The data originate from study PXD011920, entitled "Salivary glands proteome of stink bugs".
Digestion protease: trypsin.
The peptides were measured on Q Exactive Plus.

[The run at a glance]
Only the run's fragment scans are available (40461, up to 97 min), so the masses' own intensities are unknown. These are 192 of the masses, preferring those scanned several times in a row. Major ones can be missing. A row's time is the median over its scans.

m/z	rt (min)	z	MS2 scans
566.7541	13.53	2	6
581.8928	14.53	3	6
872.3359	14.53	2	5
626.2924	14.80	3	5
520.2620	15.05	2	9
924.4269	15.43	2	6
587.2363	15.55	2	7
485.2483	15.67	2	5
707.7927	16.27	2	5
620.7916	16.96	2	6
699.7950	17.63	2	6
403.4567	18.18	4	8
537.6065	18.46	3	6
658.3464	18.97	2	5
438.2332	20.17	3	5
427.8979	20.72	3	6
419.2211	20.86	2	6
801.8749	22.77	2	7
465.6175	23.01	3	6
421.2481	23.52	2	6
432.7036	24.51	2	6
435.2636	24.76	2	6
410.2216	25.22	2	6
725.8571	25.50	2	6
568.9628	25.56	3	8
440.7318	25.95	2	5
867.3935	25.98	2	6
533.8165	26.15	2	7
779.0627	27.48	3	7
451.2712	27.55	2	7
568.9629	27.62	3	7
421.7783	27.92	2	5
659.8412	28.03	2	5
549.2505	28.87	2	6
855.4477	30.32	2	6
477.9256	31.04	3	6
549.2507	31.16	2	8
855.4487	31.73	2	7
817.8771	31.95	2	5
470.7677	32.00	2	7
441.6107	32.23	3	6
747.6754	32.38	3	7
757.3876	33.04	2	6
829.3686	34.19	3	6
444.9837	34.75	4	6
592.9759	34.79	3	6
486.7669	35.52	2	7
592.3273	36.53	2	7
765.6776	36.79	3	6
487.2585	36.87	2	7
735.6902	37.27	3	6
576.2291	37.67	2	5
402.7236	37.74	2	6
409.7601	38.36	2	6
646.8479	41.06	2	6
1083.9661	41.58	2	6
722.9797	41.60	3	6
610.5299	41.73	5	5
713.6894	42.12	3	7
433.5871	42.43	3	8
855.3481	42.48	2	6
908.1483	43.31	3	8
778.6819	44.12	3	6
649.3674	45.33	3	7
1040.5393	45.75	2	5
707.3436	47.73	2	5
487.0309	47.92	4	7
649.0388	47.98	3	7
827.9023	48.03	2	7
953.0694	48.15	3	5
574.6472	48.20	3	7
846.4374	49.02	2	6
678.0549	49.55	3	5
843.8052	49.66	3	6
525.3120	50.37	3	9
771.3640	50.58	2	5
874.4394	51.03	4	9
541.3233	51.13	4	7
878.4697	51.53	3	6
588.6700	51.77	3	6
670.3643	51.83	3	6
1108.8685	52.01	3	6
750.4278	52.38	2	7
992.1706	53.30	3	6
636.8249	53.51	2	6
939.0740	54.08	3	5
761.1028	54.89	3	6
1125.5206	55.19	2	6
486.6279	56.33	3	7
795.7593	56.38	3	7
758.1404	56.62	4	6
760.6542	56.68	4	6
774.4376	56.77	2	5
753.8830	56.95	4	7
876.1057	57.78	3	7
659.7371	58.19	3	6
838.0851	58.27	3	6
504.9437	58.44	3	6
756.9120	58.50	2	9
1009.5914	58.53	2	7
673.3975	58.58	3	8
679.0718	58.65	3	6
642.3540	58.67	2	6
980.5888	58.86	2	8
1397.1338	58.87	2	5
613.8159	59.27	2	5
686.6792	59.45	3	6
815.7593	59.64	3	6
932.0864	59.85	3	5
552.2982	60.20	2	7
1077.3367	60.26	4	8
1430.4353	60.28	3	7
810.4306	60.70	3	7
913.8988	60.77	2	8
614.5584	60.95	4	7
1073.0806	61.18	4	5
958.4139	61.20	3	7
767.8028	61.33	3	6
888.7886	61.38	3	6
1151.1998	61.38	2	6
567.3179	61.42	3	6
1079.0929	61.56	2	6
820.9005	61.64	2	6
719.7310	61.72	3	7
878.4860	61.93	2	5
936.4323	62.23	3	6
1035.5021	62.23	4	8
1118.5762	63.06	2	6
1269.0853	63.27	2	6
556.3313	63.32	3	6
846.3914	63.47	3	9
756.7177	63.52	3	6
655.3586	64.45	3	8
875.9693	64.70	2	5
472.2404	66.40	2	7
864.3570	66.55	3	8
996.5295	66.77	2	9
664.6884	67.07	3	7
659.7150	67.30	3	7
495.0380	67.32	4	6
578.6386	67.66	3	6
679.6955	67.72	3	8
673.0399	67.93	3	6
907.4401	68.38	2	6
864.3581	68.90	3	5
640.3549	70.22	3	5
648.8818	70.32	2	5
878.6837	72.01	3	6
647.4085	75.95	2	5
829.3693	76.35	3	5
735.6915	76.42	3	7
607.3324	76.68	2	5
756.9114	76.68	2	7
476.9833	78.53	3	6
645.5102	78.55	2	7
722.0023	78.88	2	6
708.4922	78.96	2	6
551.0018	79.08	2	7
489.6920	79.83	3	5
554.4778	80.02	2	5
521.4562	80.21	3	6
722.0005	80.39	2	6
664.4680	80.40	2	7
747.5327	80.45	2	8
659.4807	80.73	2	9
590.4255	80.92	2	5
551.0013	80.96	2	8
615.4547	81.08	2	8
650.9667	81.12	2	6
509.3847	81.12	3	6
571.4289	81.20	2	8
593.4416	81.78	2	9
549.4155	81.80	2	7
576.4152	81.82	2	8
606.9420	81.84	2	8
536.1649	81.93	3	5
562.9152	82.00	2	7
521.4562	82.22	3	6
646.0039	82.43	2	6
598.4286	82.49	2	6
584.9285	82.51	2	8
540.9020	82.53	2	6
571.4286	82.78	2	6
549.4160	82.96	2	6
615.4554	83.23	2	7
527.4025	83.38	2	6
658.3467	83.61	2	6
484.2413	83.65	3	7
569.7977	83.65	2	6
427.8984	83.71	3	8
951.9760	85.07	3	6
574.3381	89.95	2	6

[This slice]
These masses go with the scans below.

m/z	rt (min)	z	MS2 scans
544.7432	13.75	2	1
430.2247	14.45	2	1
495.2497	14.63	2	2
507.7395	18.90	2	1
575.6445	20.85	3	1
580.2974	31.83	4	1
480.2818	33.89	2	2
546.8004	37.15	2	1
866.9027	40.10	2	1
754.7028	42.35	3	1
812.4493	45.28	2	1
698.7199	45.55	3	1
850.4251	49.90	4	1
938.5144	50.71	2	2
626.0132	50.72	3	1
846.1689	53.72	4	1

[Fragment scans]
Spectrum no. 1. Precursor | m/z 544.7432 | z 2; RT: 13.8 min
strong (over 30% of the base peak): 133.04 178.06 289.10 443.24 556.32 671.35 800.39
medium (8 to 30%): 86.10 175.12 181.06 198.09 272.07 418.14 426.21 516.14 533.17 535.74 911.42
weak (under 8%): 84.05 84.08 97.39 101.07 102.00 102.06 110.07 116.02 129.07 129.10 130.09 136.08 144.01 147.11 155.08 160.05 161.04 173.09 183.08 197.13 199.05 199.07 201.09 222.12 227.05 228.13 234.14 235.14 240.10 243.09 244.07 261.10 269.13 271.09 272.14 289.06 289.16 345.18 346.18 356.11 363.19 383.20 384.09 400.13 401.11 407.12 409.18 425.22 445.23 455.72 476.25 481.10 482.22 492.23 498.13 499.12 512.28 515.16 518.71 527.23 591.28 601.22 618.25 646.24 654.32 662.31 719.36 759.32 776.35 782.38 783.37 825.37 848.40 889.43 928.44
Peak labels:
| m/z | ion |
|---|---|
| 84.05 | imm E-H2O |
| 86.10 | imm L/I |
| 101.07 | imm Q |
| 102.06 | imm E |
| 133.04 | a1 |
| 155.08 | internal-PG |
| 175.12 | y1 |
| 222.12 | y4^2 |
| 261.10 | a2 |
| 269.13 | internal-PGN |
| 271.09 | b2-H2O |
| 272.07 | b2-NH3 |
| 272.14 | y2-NH3 |
| 289.10 | b2 |
| 289.16 | y2 |
| 346.18 | y3 |
| 400.13 | b3-H2O |
| 401.11 | b3-NH3 |
| 418.14 | b3 |
| 425.22 | y4-H2O |
| 426.21 | y4-NH3 |
| 443.24 | y4 |
| 455.72 | y8-H2O^2 |
| 515.16 | b4-H2O |
| 516.14 | b4-NH3 |
| 533.17 | b4 |
| 535.74 | precursor-H2O^2 |
| 556.32 | y5 |
| 618.25 | a5 |
| 646.24 | b5 |
| 654.32 | y6-NH3 |
| 671.35 | y6 |
| 782.38 | y7-H2O |
| 783.37 | y7-NH3 |
| 800.39 | y7 |
| 911.42 | y8-NH3 |
| 928.44 | y8 |
Call: C[+57.0215]QEDLPGNR (99%)

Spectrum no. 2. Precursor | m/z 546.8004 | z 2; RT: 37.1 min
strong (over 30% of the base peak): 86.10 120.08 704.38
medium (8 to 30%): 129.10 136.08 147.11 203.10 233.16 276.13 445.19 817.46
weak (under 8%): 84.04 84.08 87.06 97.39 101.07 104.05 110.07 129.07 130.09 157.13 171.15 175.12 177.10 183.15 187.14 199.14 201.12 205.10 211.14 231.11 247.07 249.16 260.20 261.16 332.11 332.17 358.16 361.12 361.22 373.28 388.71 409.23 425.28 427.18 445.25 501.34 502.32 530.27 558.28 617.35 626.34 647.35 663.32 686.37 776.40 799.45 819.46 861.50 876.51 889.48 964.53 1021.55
Peak labels:
| m/z | ion |
|---|---|
| 84.04 | imm E-H2O |
| 84.08 | imm K-NH3 |
| 86.10 | imm L/I |
| 101.07 | a2 |
| 120.08 | imm F |
| 129.07 | b2 |
| 129.10 | y1-H2O |
| 130.09 | y1-NH3 |
| 147.11 | y1 |
| 177.10 | internal-GF-CO |
| 201.12 | internal-IS |
| 205.10 | internal-GF |
| 233.16 | internal-FI-CO |
| 260.20 | y2 |
| 261.16 | internal-FI |
| 276.13 | b3 |
| 332.11 | internal-SDE |
| 358.16 | internal-DEL |
| 373.28 | y3 |
| 409.23 | y7^2 |
| 445.19 | internal-ISDE |
| 502.32 | y4 |
| 617.35 | y5 |
| 686.37 | y6-H2O |
| 704.38 | y6 |
| 799.45 | y7-H2O |
| 817.46 | y7 |
| 964.53 | y8 |
| 1021.55 | y9 |
Call: AGFISDELIK (99%)

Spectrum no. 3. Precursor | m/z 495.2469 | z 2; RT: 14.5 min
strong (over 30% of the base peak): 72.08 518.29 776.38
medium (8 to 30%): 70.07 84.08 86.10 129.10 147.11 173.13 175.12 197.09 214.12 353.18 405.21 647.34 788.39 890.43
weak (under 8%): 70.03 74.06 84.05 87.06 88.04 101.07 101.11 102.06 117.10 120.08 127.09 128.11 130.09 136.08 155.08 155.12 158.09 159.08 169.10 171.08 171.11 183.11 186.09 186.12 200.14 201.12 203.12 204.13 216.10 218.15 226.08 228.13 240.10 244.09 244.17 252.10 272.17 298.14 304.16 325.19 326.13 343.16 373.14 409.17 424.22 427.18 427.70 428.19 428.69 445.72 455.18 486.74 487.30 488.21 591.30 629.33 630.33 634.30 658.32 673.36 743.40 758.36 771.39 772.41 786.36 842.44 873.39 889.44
Peak labels:
| m/z | ion |
|---|---|
| 72.08 | imm V |
| 74.06 | imm T |
| 84.05 | imm E-H2O |
| 86.10 | imm L/I |
| 87.06 | imm N |
| 102.06 | imm E |
| 158.09 | y1-NH3 |
| 175.12 | y1 |
| 186.12 | a2 |
| 197.09 | b2-NH3 |
| 214.12 | b2 |
| 216.10 | internal-NE-CO |
| 226.08 | internal-NE-H2O |
| 244.09 | internal-NE |
| 304.16 | y2 |
| 326.13 | b3-NH3 |
| 343.16 | b3 |
| 373.14 | internal-NEE |
| 405.21 | y3 |
| 445.72 | y7^2 |
| 455.18 | b4-NH3 |
| 486.74 | precursor-NH3^2 |
| 518.29 | y4 |
| 629.33 | y5-H2O |
| 647.34 | y5 |
| 758.36 | y6-H2O |
| 776.38 | y6 |
| 873.39 | y7-NH3 |
| 890.43 | y7 |
Call: VNEELTER (99%)

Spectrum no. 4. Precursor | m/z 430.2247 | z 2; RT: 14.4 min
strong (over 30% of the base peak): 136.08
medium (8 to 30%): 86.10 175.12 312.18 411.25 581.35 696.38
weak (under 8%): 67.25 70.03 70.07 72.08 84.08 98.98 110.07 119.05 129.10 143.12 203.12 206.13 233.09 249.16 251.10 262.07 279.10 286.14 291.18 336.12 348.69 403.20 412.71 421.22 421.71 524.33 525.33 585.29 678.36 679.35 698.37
Peak labels:
| m/z | ion |
|---|---|
| 72.08 | imm V |
| 86.10 | imm L/I |
| 110.07 | imm H |
| 136.08 | imm Y |
| 175.12 | y1 |
| 251.10 | a2 |
| 262.07 | b2-NH3 |
| 279.10 | b2 |
| 286.14 | internal-N[+0.9840]GL |
| 291.18 | y5^2 |
| 312.18 | y2 |
| 336.12 | b3 |
| 348.69 | y6^2 |
| 411.25 | y3 |
| 421.22 | precursor-H2O^2 |
| 421.71 | precursor-NH3^2 |
| 524.33 | y4 |
| 581.35 | y5 |
| 679.35 | y6-NH3 |
| 696.38 | y6 |
Call: YN[+0.9840]GLVHR (99%)

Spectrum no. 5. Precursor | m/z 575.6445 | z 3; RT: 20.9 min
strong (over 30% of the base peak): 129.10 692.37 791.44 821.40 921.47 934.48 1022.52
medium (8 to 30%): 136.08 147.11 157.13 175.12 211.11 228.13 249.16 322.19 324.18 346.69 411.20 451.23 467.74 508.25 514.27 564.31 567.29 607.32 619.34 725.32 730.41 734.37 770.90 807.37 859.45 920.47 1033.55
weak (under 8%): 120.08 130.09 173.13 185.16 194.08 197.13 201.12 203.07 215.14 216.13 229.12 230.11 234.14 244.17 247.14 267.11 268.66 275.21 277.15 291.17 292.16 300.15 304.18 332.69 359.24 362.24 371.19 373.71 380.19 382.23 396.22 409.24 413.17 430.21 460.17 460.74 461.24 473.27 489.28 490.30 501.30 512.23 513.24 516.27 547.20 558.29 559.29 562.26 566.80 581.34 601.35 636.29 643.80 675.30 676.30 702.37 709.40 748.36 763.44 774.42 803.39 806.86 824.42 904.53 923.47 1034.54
Peak labels:
| m/z | ion |
|---|---|
| 129.10 | y1-H2O |
| 130.09 | y1-NH3 |
| 147.11 | y1 |
| 157.13 | a2 |
| 173.13 | internal-IS-CO |
| 201.12 | internal-IS |
| 203.07 | internal-SD |
| 216.13 | internal-SK |
| 228.13 | internal-QV |
| 267.11 | internal-HE |
| 275.21 | y2 |
| 304.18 | b3-H2O |
| 322.19 | b3 |
| 346.69 | b6^2 |
| 362.24 | y3 |
| 371.19 | internal-EIQ |
| 380.19 | internal-IHE |
| 396.22 | b7^2 |
| 411.20 | y7^2 |
| 451.23 | b4 |
| 460.17 | internal-SDEQ |
| 467.74 | y8^2 |
| 473.27 | y4-NH3 |
| 490.30 | y4 |
| 508.25 | internal-HEIQ |
| 514.27 | y13^3 |
| 564.31 | b5 |
| 619.34 | y5 |
| 692.37 | b6 |
| 702.37 | y12^2 |
| 734.37 | y6 |
| 763.44 | a7 |
| 770.90 | y13^2 |
| 774.42 | b7-NH3 |
| 791.44 | b7 |
| 803.39 | y7-H2O |
| 821.40 | y7 |
| 904.53 | b8 |
| 934.48 | y8 |
| 1033.55 | y9 |
Call: AIHEIQVISDEQSKK (99%)

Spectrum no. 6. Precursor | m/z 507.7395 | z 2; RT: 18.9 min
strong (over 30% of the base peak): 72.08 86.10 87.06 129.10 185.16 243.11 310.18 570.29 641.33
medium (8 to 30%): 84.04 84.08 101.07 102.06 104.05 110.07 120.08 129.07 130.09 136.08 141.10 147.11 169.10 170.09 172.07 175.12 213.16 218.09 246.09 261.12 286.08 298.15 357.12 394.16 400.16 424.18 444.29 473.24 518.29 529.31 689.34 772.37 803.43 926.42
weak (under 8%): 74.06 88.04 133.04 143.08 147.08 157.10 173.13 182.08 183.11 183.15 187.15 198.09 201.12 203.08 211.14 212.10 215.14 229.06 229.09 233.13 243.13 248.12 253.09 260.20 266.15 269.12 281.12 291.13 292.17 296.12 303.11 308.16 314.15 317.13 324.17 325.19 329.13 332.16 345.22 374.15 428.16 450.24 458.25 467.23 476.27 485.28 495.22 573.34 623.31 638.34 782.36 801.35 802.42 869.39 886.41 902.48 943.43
Peak labels: no ion series assigned
Call: none found

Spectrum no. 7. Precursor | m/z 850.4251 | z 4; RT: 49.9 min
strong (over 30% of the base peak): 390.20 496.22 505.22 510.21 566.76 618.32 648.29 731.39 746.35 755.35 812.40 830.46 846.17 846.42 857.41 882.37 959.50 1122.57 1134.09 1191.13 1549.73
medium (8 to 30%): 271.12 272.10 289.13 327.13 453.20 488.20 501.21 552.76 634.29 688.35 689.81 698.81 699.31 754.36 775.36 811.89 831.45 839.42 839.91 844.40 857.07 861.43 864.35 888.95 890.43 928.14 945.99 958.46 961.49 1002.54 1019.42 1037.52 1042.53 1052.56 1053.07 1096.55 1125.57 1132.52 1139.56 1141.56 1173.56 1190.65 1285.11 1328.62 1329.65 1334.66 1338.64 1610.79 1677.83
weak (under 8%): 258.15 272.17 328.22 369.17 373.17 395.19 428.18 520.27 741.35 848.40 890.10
Peak labels:
| m/z | ion |
|---|---|
| 258.15 | y2-H2O |
| 271.12 | b2-H2O |
| 272.10 | b2-NH3 |
| 289.13 | b2 |
| 327.13 | internal-PDN |
| 328.22 | internal-TLI |
| 373.17 | y3-NH3 |
| 390.20 | y3 |
| 428.18 | internal-PDNT |
| 488.20 | y4-NH3 |
| 501.21 | b8-H2O^2 |
| 505.22 | y4 |
| 510.21 | b8^2 |
| 566.76 | b9^2 |
| 618.32 | y5 |
| 648.29 | b10^2 |
| 689.81 | b11-H2O^2 |
| 698.81 | b11^2 |
| 699.31 | b11^2+i |
| 731.39 | y6 |
| 746.35 | b12-H2O^2 |
| 755.35 | b12^2 |
| 775.36 | y13^2 |
| 811.89 | b13^2 |
| 830.46 | y7 |
| 839.42 | y14^2 |
| 846.17 | precursor-NH3^4 |
| 846.42 | precursor-NH3^4+i |
| 857.07 | b21^3 |
| 861.43 | b14^2 |
| 864.35 | b7-H2O |
| 882.37 | b7 |
| 888.95 | y15^2 |
| 890.10 | b22^3 |
| 890.43 | b22^3+i |
| 959.50 | y8 |
| 1019.42 | b8 |
| 1037.52 | y26^3 |
| 1052.56 | y18^2 |
| 1053.07 | y18^2+i |
| 1122.57 | y9 |
| 1125.57 | y19-NH3^2 |
| 1132.52 | b9 |
| 1134.09 | y19^2 |
| 1190.65 | y20^2 |
| 1285.11 | b21^2 |
| 1334.66 | b22^2 |
| 1549.73 | y13 |
| 1677.83 | y14 |
Call: C[+57.0215]KDDVYTHLYTLIVKPDNTYEVLIDNEK (99%)

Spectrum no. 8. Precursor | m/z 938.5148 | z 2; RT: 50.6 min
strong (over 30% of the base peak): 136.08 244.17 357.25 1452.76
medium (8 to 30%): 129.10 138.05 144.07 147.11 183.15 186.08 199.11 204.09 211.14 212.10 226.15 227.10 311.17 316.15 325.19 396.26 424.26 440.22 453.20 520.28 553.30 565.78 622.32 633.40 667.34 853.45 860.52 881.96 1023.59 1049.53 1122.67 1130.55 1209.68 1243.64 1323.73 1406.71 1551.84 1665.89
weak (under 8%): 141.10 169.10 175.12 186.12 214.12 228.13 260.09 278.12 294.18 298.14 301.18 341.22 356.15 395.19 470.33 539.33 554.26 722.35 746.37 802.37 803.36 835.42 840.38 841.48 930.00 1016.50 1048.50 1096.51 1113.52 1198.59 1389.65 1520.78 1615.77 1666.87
Peak labels:
| m/z | ion |
|---|---|
| 129.10 | y1-H2O |
| 136.08 | imm Y |
| 147.11 | y1 |
| 183.15 | a2 |
| 186.12 | internal-NV-CO |
| 211.14 | b2 |
| 212.10 | internal-PN |
| 214.12 | internal-NV |
| 226.15 | y2-H2O |
| 228.13 | internal-NL |
| 244.17 | y2 |
| 278.12 | internal-YN |
| 311.17 | internal-PNV |
| 325.19 | b3 |
| 357.25 | y3 |
| 396.26 | a4 |
| 424.26 | b4 |
| 440.22 | internal-PNVE |
| 470.33 | y4 |
| 553.30 | b5 |
| 554.26 | internal-YNLY |
| 633.40 | y5 |
| 667.34 | b6 |
| 835.42 | b8-H2O |
| 853.45 | b8 |
| 860.52 | y7 |
| 881.96 | y15^2 |
| 930.00 | precursor-NH3^2 |
| 1016.50 | b9 |
| 1023.59 | y8 |
| 1113.52 | b10-NH3 |
| 1122.67 | y9 |
| 1130.55 | b10 |
| 1209.68 | y10 |
| 1243.64 | b11 |
| 1323.73 | y11 |
| 1389.65 | b12-NH3 |
| 1406.71 | b12 |
| 1452.76 | y12 |
| 1551.84 | y13 |
| 1665.89 | y14 |
Call: LPNVENSVYNLYILPK (99%)

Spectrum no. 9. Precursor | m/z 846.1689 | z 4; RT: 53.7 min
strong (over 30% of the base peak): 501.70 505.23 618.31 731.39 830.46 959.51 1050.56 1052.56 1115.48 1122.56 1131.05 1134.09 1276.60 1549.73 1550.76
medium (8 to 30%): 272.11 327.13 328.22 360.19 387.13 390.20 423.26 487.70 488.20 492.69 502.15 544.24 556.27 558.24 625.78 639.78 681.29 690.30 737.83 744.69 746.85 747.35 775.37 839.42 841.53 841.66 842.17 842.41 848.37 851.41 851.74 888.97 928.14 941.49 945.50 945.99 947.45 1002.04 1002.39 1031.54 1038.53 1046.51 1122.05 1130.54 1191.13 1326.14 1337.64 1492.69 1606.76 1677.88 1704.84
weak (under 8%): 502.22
Relative to scan 7, the neutral mass is about 17.02 Da lighter. The peaks in common include that scan's y8, y9, y13, y13^2, y14^2, y15^2, y18^2 and y19^2. Shifted by that mass, divided by the ion's charge: scan 7's b2 to 272.11, b8 to 1002.39, b8^2 to 501.70, b9 to 1115.48, b9^2 to 558.24.
Peak labels:
| m/z | ion |
|---|---|
| 272.11 | b2 |
| 327.13 | internal-PDN |
| 328.22 | internal-TLI |
| 387.13 | b3 |
| 390.20 | y3 |
| 488.20 | y4-NH3 |
| 492.69 | b8-H2O^2 |
| 501.70 | b8^2 |
| 502.15 | b4 |
| 505.23 | y4 |
| 558.24 | b9^2 |
| 618.31 | y5 |
| 639.78 | b10^2 |
| 681.29 | b11-H2O^2 |
| 690.30 | b11^2 |
| 731.39 | y6 |
| 737.83 | b12-H2O^2 |
| 746.85 | b12^2 |
| 747.35 | b12^2+i |
| 775.37 | y13^2 |
| 830.46 | y7 |
| 839.42 | y14^2 |
| 841.66 | precursor-H2O^4 |
| 851.41 | b21^3 |
| 851.74 | b21^3+i |
| 888.97 | y15^2 |
| 941.49 | y8-H2O |
| 945.50 | y16^2 |
| 959.51 | y8 |
| 1002.04 | y17^2 |
| 1002.39 | b8 |
| 1052.56 | y18^2 |
| 1115.48 | b9 |
| 1122.05 | b19-NH3^2 |
| 1122.56 | y9 |
| 1130.54 | b19^2 |
| 1134.09 | y19^2 |
| 1276.60 | b21^2 |
| 1326.14 | b22^2 |
| 1337.64 | y11 |
| 1492.69 | b12 |
| 1549.73 | y13 |
| 1704.84 | b14 |
Call: C[+39.9949]KDDVYTHLYTLIVKPDNTYEVLIDNEK (75%)

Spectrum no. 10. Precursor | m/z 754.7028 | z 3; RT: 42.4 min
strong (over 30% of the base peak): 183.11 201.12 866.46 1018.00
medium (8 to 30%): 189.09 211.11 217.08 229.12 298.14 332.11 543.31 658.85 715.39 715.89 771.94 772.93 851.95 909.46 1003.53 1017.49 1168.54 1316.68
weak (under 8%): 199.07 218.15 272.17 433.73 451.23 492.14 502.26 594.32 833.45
Peak labels:
| m/z | ion |
|---|---|
| 189.09 | internal-SE-CO |
| 199.07 | internal-SE-H2O |
| 201.12 | a2 |
| 211.11 | b2-H2O |
| 217.08 | internal-SE |
| 218.15 | y2 |
| 229.12 | b2 |
| 298.14 | b3-H2O |
| 332.11 | internal-SED |
| 433.73 | y8^2 |
| 451.23 | internal-EALH |
| 492.14 | internal-SEDC[+57.0215] |
| 502.26 | y9^2 |
| 543.31 | y5 |
| 594.32 | y11^2 |
| 658.85 | y12^2 |
| 715.39 | y13^2 |
| 715.89 | y13^2+i |
| 851.95 | y15^2 |
| 866.46 | y8 |
| 909.46 | y16^2 |
| 1003.53 | y9 |
| 1017.49 | y18^2 |
| 1018.00 | y18^2+i |
| 1316.68 | y12 |
Call: EVSEDC[+57.0215]LIEALHPPEPEVAK (99%)

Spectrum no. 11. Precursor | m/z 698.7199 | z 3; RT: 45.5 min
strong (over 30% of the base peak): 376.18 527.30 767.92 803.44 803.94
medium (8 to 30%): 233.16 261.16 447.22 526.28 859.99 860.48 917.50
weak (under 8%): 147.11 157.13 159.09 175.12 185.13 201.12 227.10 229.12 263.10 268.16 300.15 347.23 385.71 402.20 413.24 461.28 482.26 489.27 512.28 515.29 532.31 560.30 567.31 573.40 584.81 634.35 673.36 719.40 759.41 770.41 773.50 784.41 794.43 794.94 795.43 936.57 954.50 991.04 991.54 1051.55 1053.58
Peak labels:
| m/z | ion |
|---|---|
| 157.13 | internal-IA-CO |
| 175.12 | y1 |
| 185.13 | internal-IA |
| 201.12 | internal-DI-CO |
| 229.12 | internal-DI |
| 233.16 | a2 |
| 261.16 | b2 |
| 263.10 | internal-FD |
| 268.16 | internal-PGL |
| 300.15 | internal-DIA |
| 376.18 | b3 |
| 447.22 | internal-FDIA |
| 461.28 | a4 |
| 482.26 | internal-PGLVD |
| 489.27 | b4 |
| 527.30 | y9^2 |
| 532.31 | a5 |
| 560.30 | b5 |
| 584.81 | y10^2 |
| 634.35 | y11^2 |
| 719.40 | y13^2 |
| 759.41 | b14-H2O^2 |
| 767.92 | y14^2 |
| 784.41 | y7 |
| 794.43 | y15-H2O^2 |
| 794.94 | b15-H2O^2 |
| 795.43 | b15-NH3^2 |
| 803.44 | y15^2 |
| 803.94 | b15^2 |
| 859.99 | y16^2 |
| 860.48 | y16^2+i |
| 917.50 | y17^2 |
| 991.04 | y18^2 |
| 991.54 | y18^2+i |
| 1053.58 | y9 |
Call: LFDIAPGLVDIRPQANAQR (99%)

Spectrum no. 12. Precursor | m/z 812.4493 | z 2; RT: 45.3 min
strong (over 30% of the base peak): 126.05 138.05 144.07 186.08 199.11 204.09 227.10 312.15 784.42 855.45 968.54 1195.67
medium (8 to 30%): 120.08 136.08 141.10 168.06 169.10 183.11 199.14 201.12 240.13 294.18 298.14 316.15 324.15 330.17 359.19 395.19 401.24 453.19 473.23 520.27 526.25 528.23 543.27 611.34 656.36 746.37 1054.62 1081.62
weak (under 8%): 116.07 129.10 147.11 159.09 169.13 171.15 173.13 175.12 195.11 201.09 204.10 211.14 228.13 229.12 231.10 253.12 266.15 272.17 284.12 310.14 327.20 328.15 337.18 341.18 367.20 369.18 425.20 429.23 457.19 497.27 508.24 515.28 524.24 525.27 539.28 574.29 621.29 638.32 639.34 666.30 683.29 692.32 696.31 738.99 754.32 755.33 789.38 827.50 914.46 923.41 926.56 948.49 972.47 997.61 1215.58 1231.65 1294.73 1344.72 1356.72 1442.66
Peak labels:
| m/z | ion |
|---|---|
| 129.10 | y1-H2O |
| 147.11 | y1 |
| 173.13 | a2 |
| 183.11 | b2-H2O |
| 201.12 | b2 |
| 298.14 | internal-SEV-H2O |
| 312.15 | b3-H2O |
| 316.15 | internal-SEV |
| 327.20 | internal-VNI |
| 330.17 | b3 |
| 341.18 | y3-H2O |
| 359.19 | y3 |
| 401.24 | a4 |
| 429.23 | b4 |
| 473.23 | y4 |
| 515.28 | a5 |
| 525.27 | b5-H2O |
| 526.25 | b5-NH3 |
| 543.27 | b5 |
| 574.29 | y5 |
| 639.34 | b6-NH3 |
| 656.36 | b6 |
| 784.42 | y7 |
| 855.45 | y8 |
| 968.54 | y9 |
| 1081.62 | y10 |
| 1195.67 | y11 |
| 1294.73 | y12 |
Call: LSEVNILAPLTNPDK (99%)

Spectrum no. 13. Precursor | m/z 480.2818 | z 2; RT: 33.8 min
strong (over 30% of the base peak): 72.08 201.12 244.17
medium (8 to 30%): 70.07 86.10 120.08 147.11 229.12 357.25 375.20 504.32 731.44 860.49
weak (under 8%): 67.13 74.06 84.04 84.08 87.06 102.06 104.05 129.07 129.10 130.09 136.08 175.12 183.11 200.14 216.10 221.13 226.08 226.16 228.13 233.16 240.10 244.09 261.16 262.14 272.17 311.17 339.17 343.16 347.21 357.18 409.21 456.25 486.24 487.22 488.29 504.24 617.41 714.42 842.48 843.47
Peak labels:
| m/z | ion |
|---|---|
| 70.07 | imm P |
| 72.08 | imm V |
| 84.04 | imm E-H2O |
| 84.08 | imm K-NH3 |
| 86.10 | imm L/I |
| 87.06 | imm N |
| 102.06 | imm E |
| 120.08 | imm F |
| 129.10 | y1-H2O |
| 130.09 | y1-NH3 |
| 147.11 | y1 |
| 200.14 | internal-NL-CO |
| 201.12 | a2 |
| 216.10 | internal-EN-CO |
| 226.08 | internal-EN-H2O |
| 226.16 | y2-H2O |
| 228.13 | internal-NL |
| 229.12 | b2 |
| 233.16 | internal-LF-CO |
| 244.09 | internal-EN |
| 244.17 | y2 |
| 261.16 | internal-LF |
| 339.17 | internal-ENL-H2O |
| 343.16 | b3 |
| 357.18 | internal-ENL |
| 357.25 | y3 |
| 375.20 | internal-NLF |
| 456.25 | b4 |
| 488.29 | internal-NLFL |
| 504.24 | internal-ENLF |
| 504.32 | y4 |
| 714.42 | y6-NH3 |
| 731.44 | y6 |
| 842.48 | y7-H2O |
| 860.49 | y7 |
Call: VENLFLPK (50%) or VENIFLPK (50%)

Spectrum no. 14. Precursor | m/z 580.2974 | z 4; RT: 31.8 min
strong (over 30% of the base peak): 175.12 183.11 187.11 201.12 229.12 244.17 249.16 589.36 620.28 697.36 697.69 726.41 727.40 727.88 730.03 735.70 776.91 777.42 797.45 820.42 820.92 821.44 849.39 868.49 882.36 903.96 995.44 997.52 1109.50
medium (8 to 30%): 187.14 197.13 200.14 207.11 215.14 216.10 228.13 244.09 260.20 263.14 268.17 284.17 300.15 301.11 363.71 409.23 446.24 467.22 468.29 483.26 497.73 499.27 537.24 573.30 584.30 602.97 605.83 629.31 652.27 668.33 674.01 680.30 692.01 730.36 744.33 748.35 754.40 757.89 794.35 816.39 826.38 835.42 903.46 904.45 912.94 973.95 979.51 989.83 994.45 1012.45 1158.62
Peak labels:
| m/z | ion |
|---|---|
| 187.14 | y3^2 |
| 201.12 | a2 |
| 229.12 | b2 |
| 260.20 | y2 |
| 300.15 | b3 |
| 301.11 | internal-DAN |
| 363.71 | y6^2 |
| 467.22 | internal-HSEI |
| 499.27 | y9^2 |
| 589.36 | y5 |
| 605.83 | y11^2 |
| 697.36 | y19^3 |
| 697.69 | y19^3+i |
| 726.41 | y6 |
| 735.70 | y20^3 |
| 777.42 | y14^2 |
| 797.45 | y7 |
| 868.49 | y8 |
| 903.46 | y16^2 |
| 903.96 | y16^2+i |
| 979.51 | y9-H2O |
| 995.44 | b9 |
| 997.52 | y9 |
Call: IDANVHDTELNVEAAHSEILK (99%)

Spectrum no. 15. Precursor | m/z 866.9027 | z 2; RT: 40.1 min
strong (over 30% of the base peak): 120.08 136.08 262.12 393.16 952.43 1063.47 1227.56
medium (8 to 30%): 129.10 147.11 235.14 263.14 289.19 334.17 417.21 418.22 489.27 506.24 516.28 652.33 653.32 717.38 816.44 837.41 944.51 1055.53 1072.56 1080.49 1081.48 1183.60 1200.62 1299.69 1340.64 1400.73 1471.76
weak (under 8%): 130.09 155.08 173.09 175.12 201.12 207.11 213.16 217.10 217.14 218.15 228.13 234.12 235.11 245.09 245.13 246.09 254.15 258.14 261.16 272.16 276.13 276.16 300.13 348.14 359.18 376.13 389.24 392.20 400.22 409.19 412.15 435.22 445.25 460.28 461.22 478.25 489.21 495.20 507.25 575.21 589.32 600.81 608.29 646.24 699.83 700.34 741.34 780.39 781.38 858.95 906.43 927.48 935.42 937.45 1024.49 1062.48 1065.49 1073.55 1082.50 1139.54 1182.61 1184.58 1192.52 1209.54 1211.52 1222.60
Peak labels:
| m/z | ion |
|---|---|
| 120.08 | imm F |
| 129.10 | y1-H2O |
| 130.09 | y1-NH3 |
| 136.08 | imm Y |
| 147.11 | y1 |
| 201.12 | y2-NH3 |
| 207.11 | internal-YA-CO |
| 217.14 | internal-ML-CO |
| 218.15 | y2 |
| 234.12 | a2 |
| 235.11 | internal-YA |
| 245.09 | b2-NH3 |
| 245.13 | internal-ML |
| 246.09 | internal-NM |
| 261.16 | internal-LF |
| 262.12 | b2 |
| 272.16 | y3-NH3 |
| 289.19 | y3 |
| 359.18 | internal-NML |
| 376.13 | b3-NH3 |
| 392.20 | internal-MLF |
| 393.16 | b3 |
| 400.22 | y4-H2O |
| 418.22 | y4 |
| 478.25 | a4 |
| 489.21 | b4-NH3 |
| 506.24 | b4 |
| 652.33 | y6 |
| 653.32 | b5 |
| 780.39 | y7 |
| 837.41 | y8 |
| 952.43 | y9 |
| 1062.48 | y10-H2O |
| 1063.47 | b9-H2O |
| 1080.49 | y10 |
| 1081.48 | b9 |
| 1209.54 | y11-H2O |
| 1227.56 | y11 |
| 1340.64 | y12 |
Call: FNMLFQN[+0.9840]GQYAEAAK (99%)

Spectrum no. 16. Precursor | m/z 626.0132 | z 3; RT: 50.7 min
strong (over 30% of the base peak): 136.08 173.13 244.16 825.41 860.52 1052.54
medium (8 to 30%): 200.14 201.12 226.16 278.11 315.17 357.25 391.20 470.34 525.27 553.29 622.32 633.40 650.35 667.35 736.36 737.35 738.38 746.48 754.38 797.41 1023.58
The same neutral mass as scan 8, at another charge and at about the same time. Recurring here: scan 8's b5, b6, y2, y3, y4, y5, y7 and y8.
Peak labels:
| m/z | ion |
|---|---|
| 136.08 | imm Y |
| 226.16 | y2-H2O |
| 244.16 | y2 |
| 278.11 | internal-YN |
| 357.25 | y3 |
| 391.20 | internal-YNL |
| 470.34 | y4 |
| 553.29 | b5 |
| 633.40 | y5 |
| 667.35 | b6 |
| 736.36 | b7-H2O |
| 737.35 | b7-NH3 |
| 746.48 | y6 |
| 754.38 | b7 |
| 860.52 | y7 |
| 1023.58 | y8 |
Call: LPNVENSVYNLYILPK (99%)

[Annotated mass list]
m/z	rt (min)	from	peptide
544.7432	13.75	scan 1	C[+57.0215]QEDLPGNR
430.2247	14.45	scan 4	YN[+0.9840]GLVHR
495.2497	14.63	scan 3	VNEELTER
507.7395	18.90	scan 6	not assigned
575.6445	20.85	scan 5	AIHEIQVISDEQSKK
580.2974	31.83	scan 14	IDANVHDTELNVEAAHSEILK
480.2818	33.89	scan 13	VENLFLPK (I or L uncertain)
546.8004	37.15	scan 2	AGFISDELIK
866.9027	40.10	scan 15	FNMLFQN[+0.9840]GQYAEAAK
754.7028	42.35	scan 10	EVSEDC[+57.0215]LIEALHPPEPEVAK
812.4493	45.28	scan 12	LSEVNILAPLTNPDK
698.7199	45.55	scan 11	LFDIAPGLVDIRPQANAQR
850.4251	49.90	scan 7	C[+57.0215]KDDVYTHLYTLIVKPDNTYEVLIDNEK
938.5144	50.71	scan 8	LPNVENSVYNLYILPK
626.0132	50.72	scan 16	LPNVENSVYNLYILPK
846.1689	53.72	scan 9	C[+39.9949]KDDVYTHLYTLIVKPDNTYEVLIDNEK (uncertain)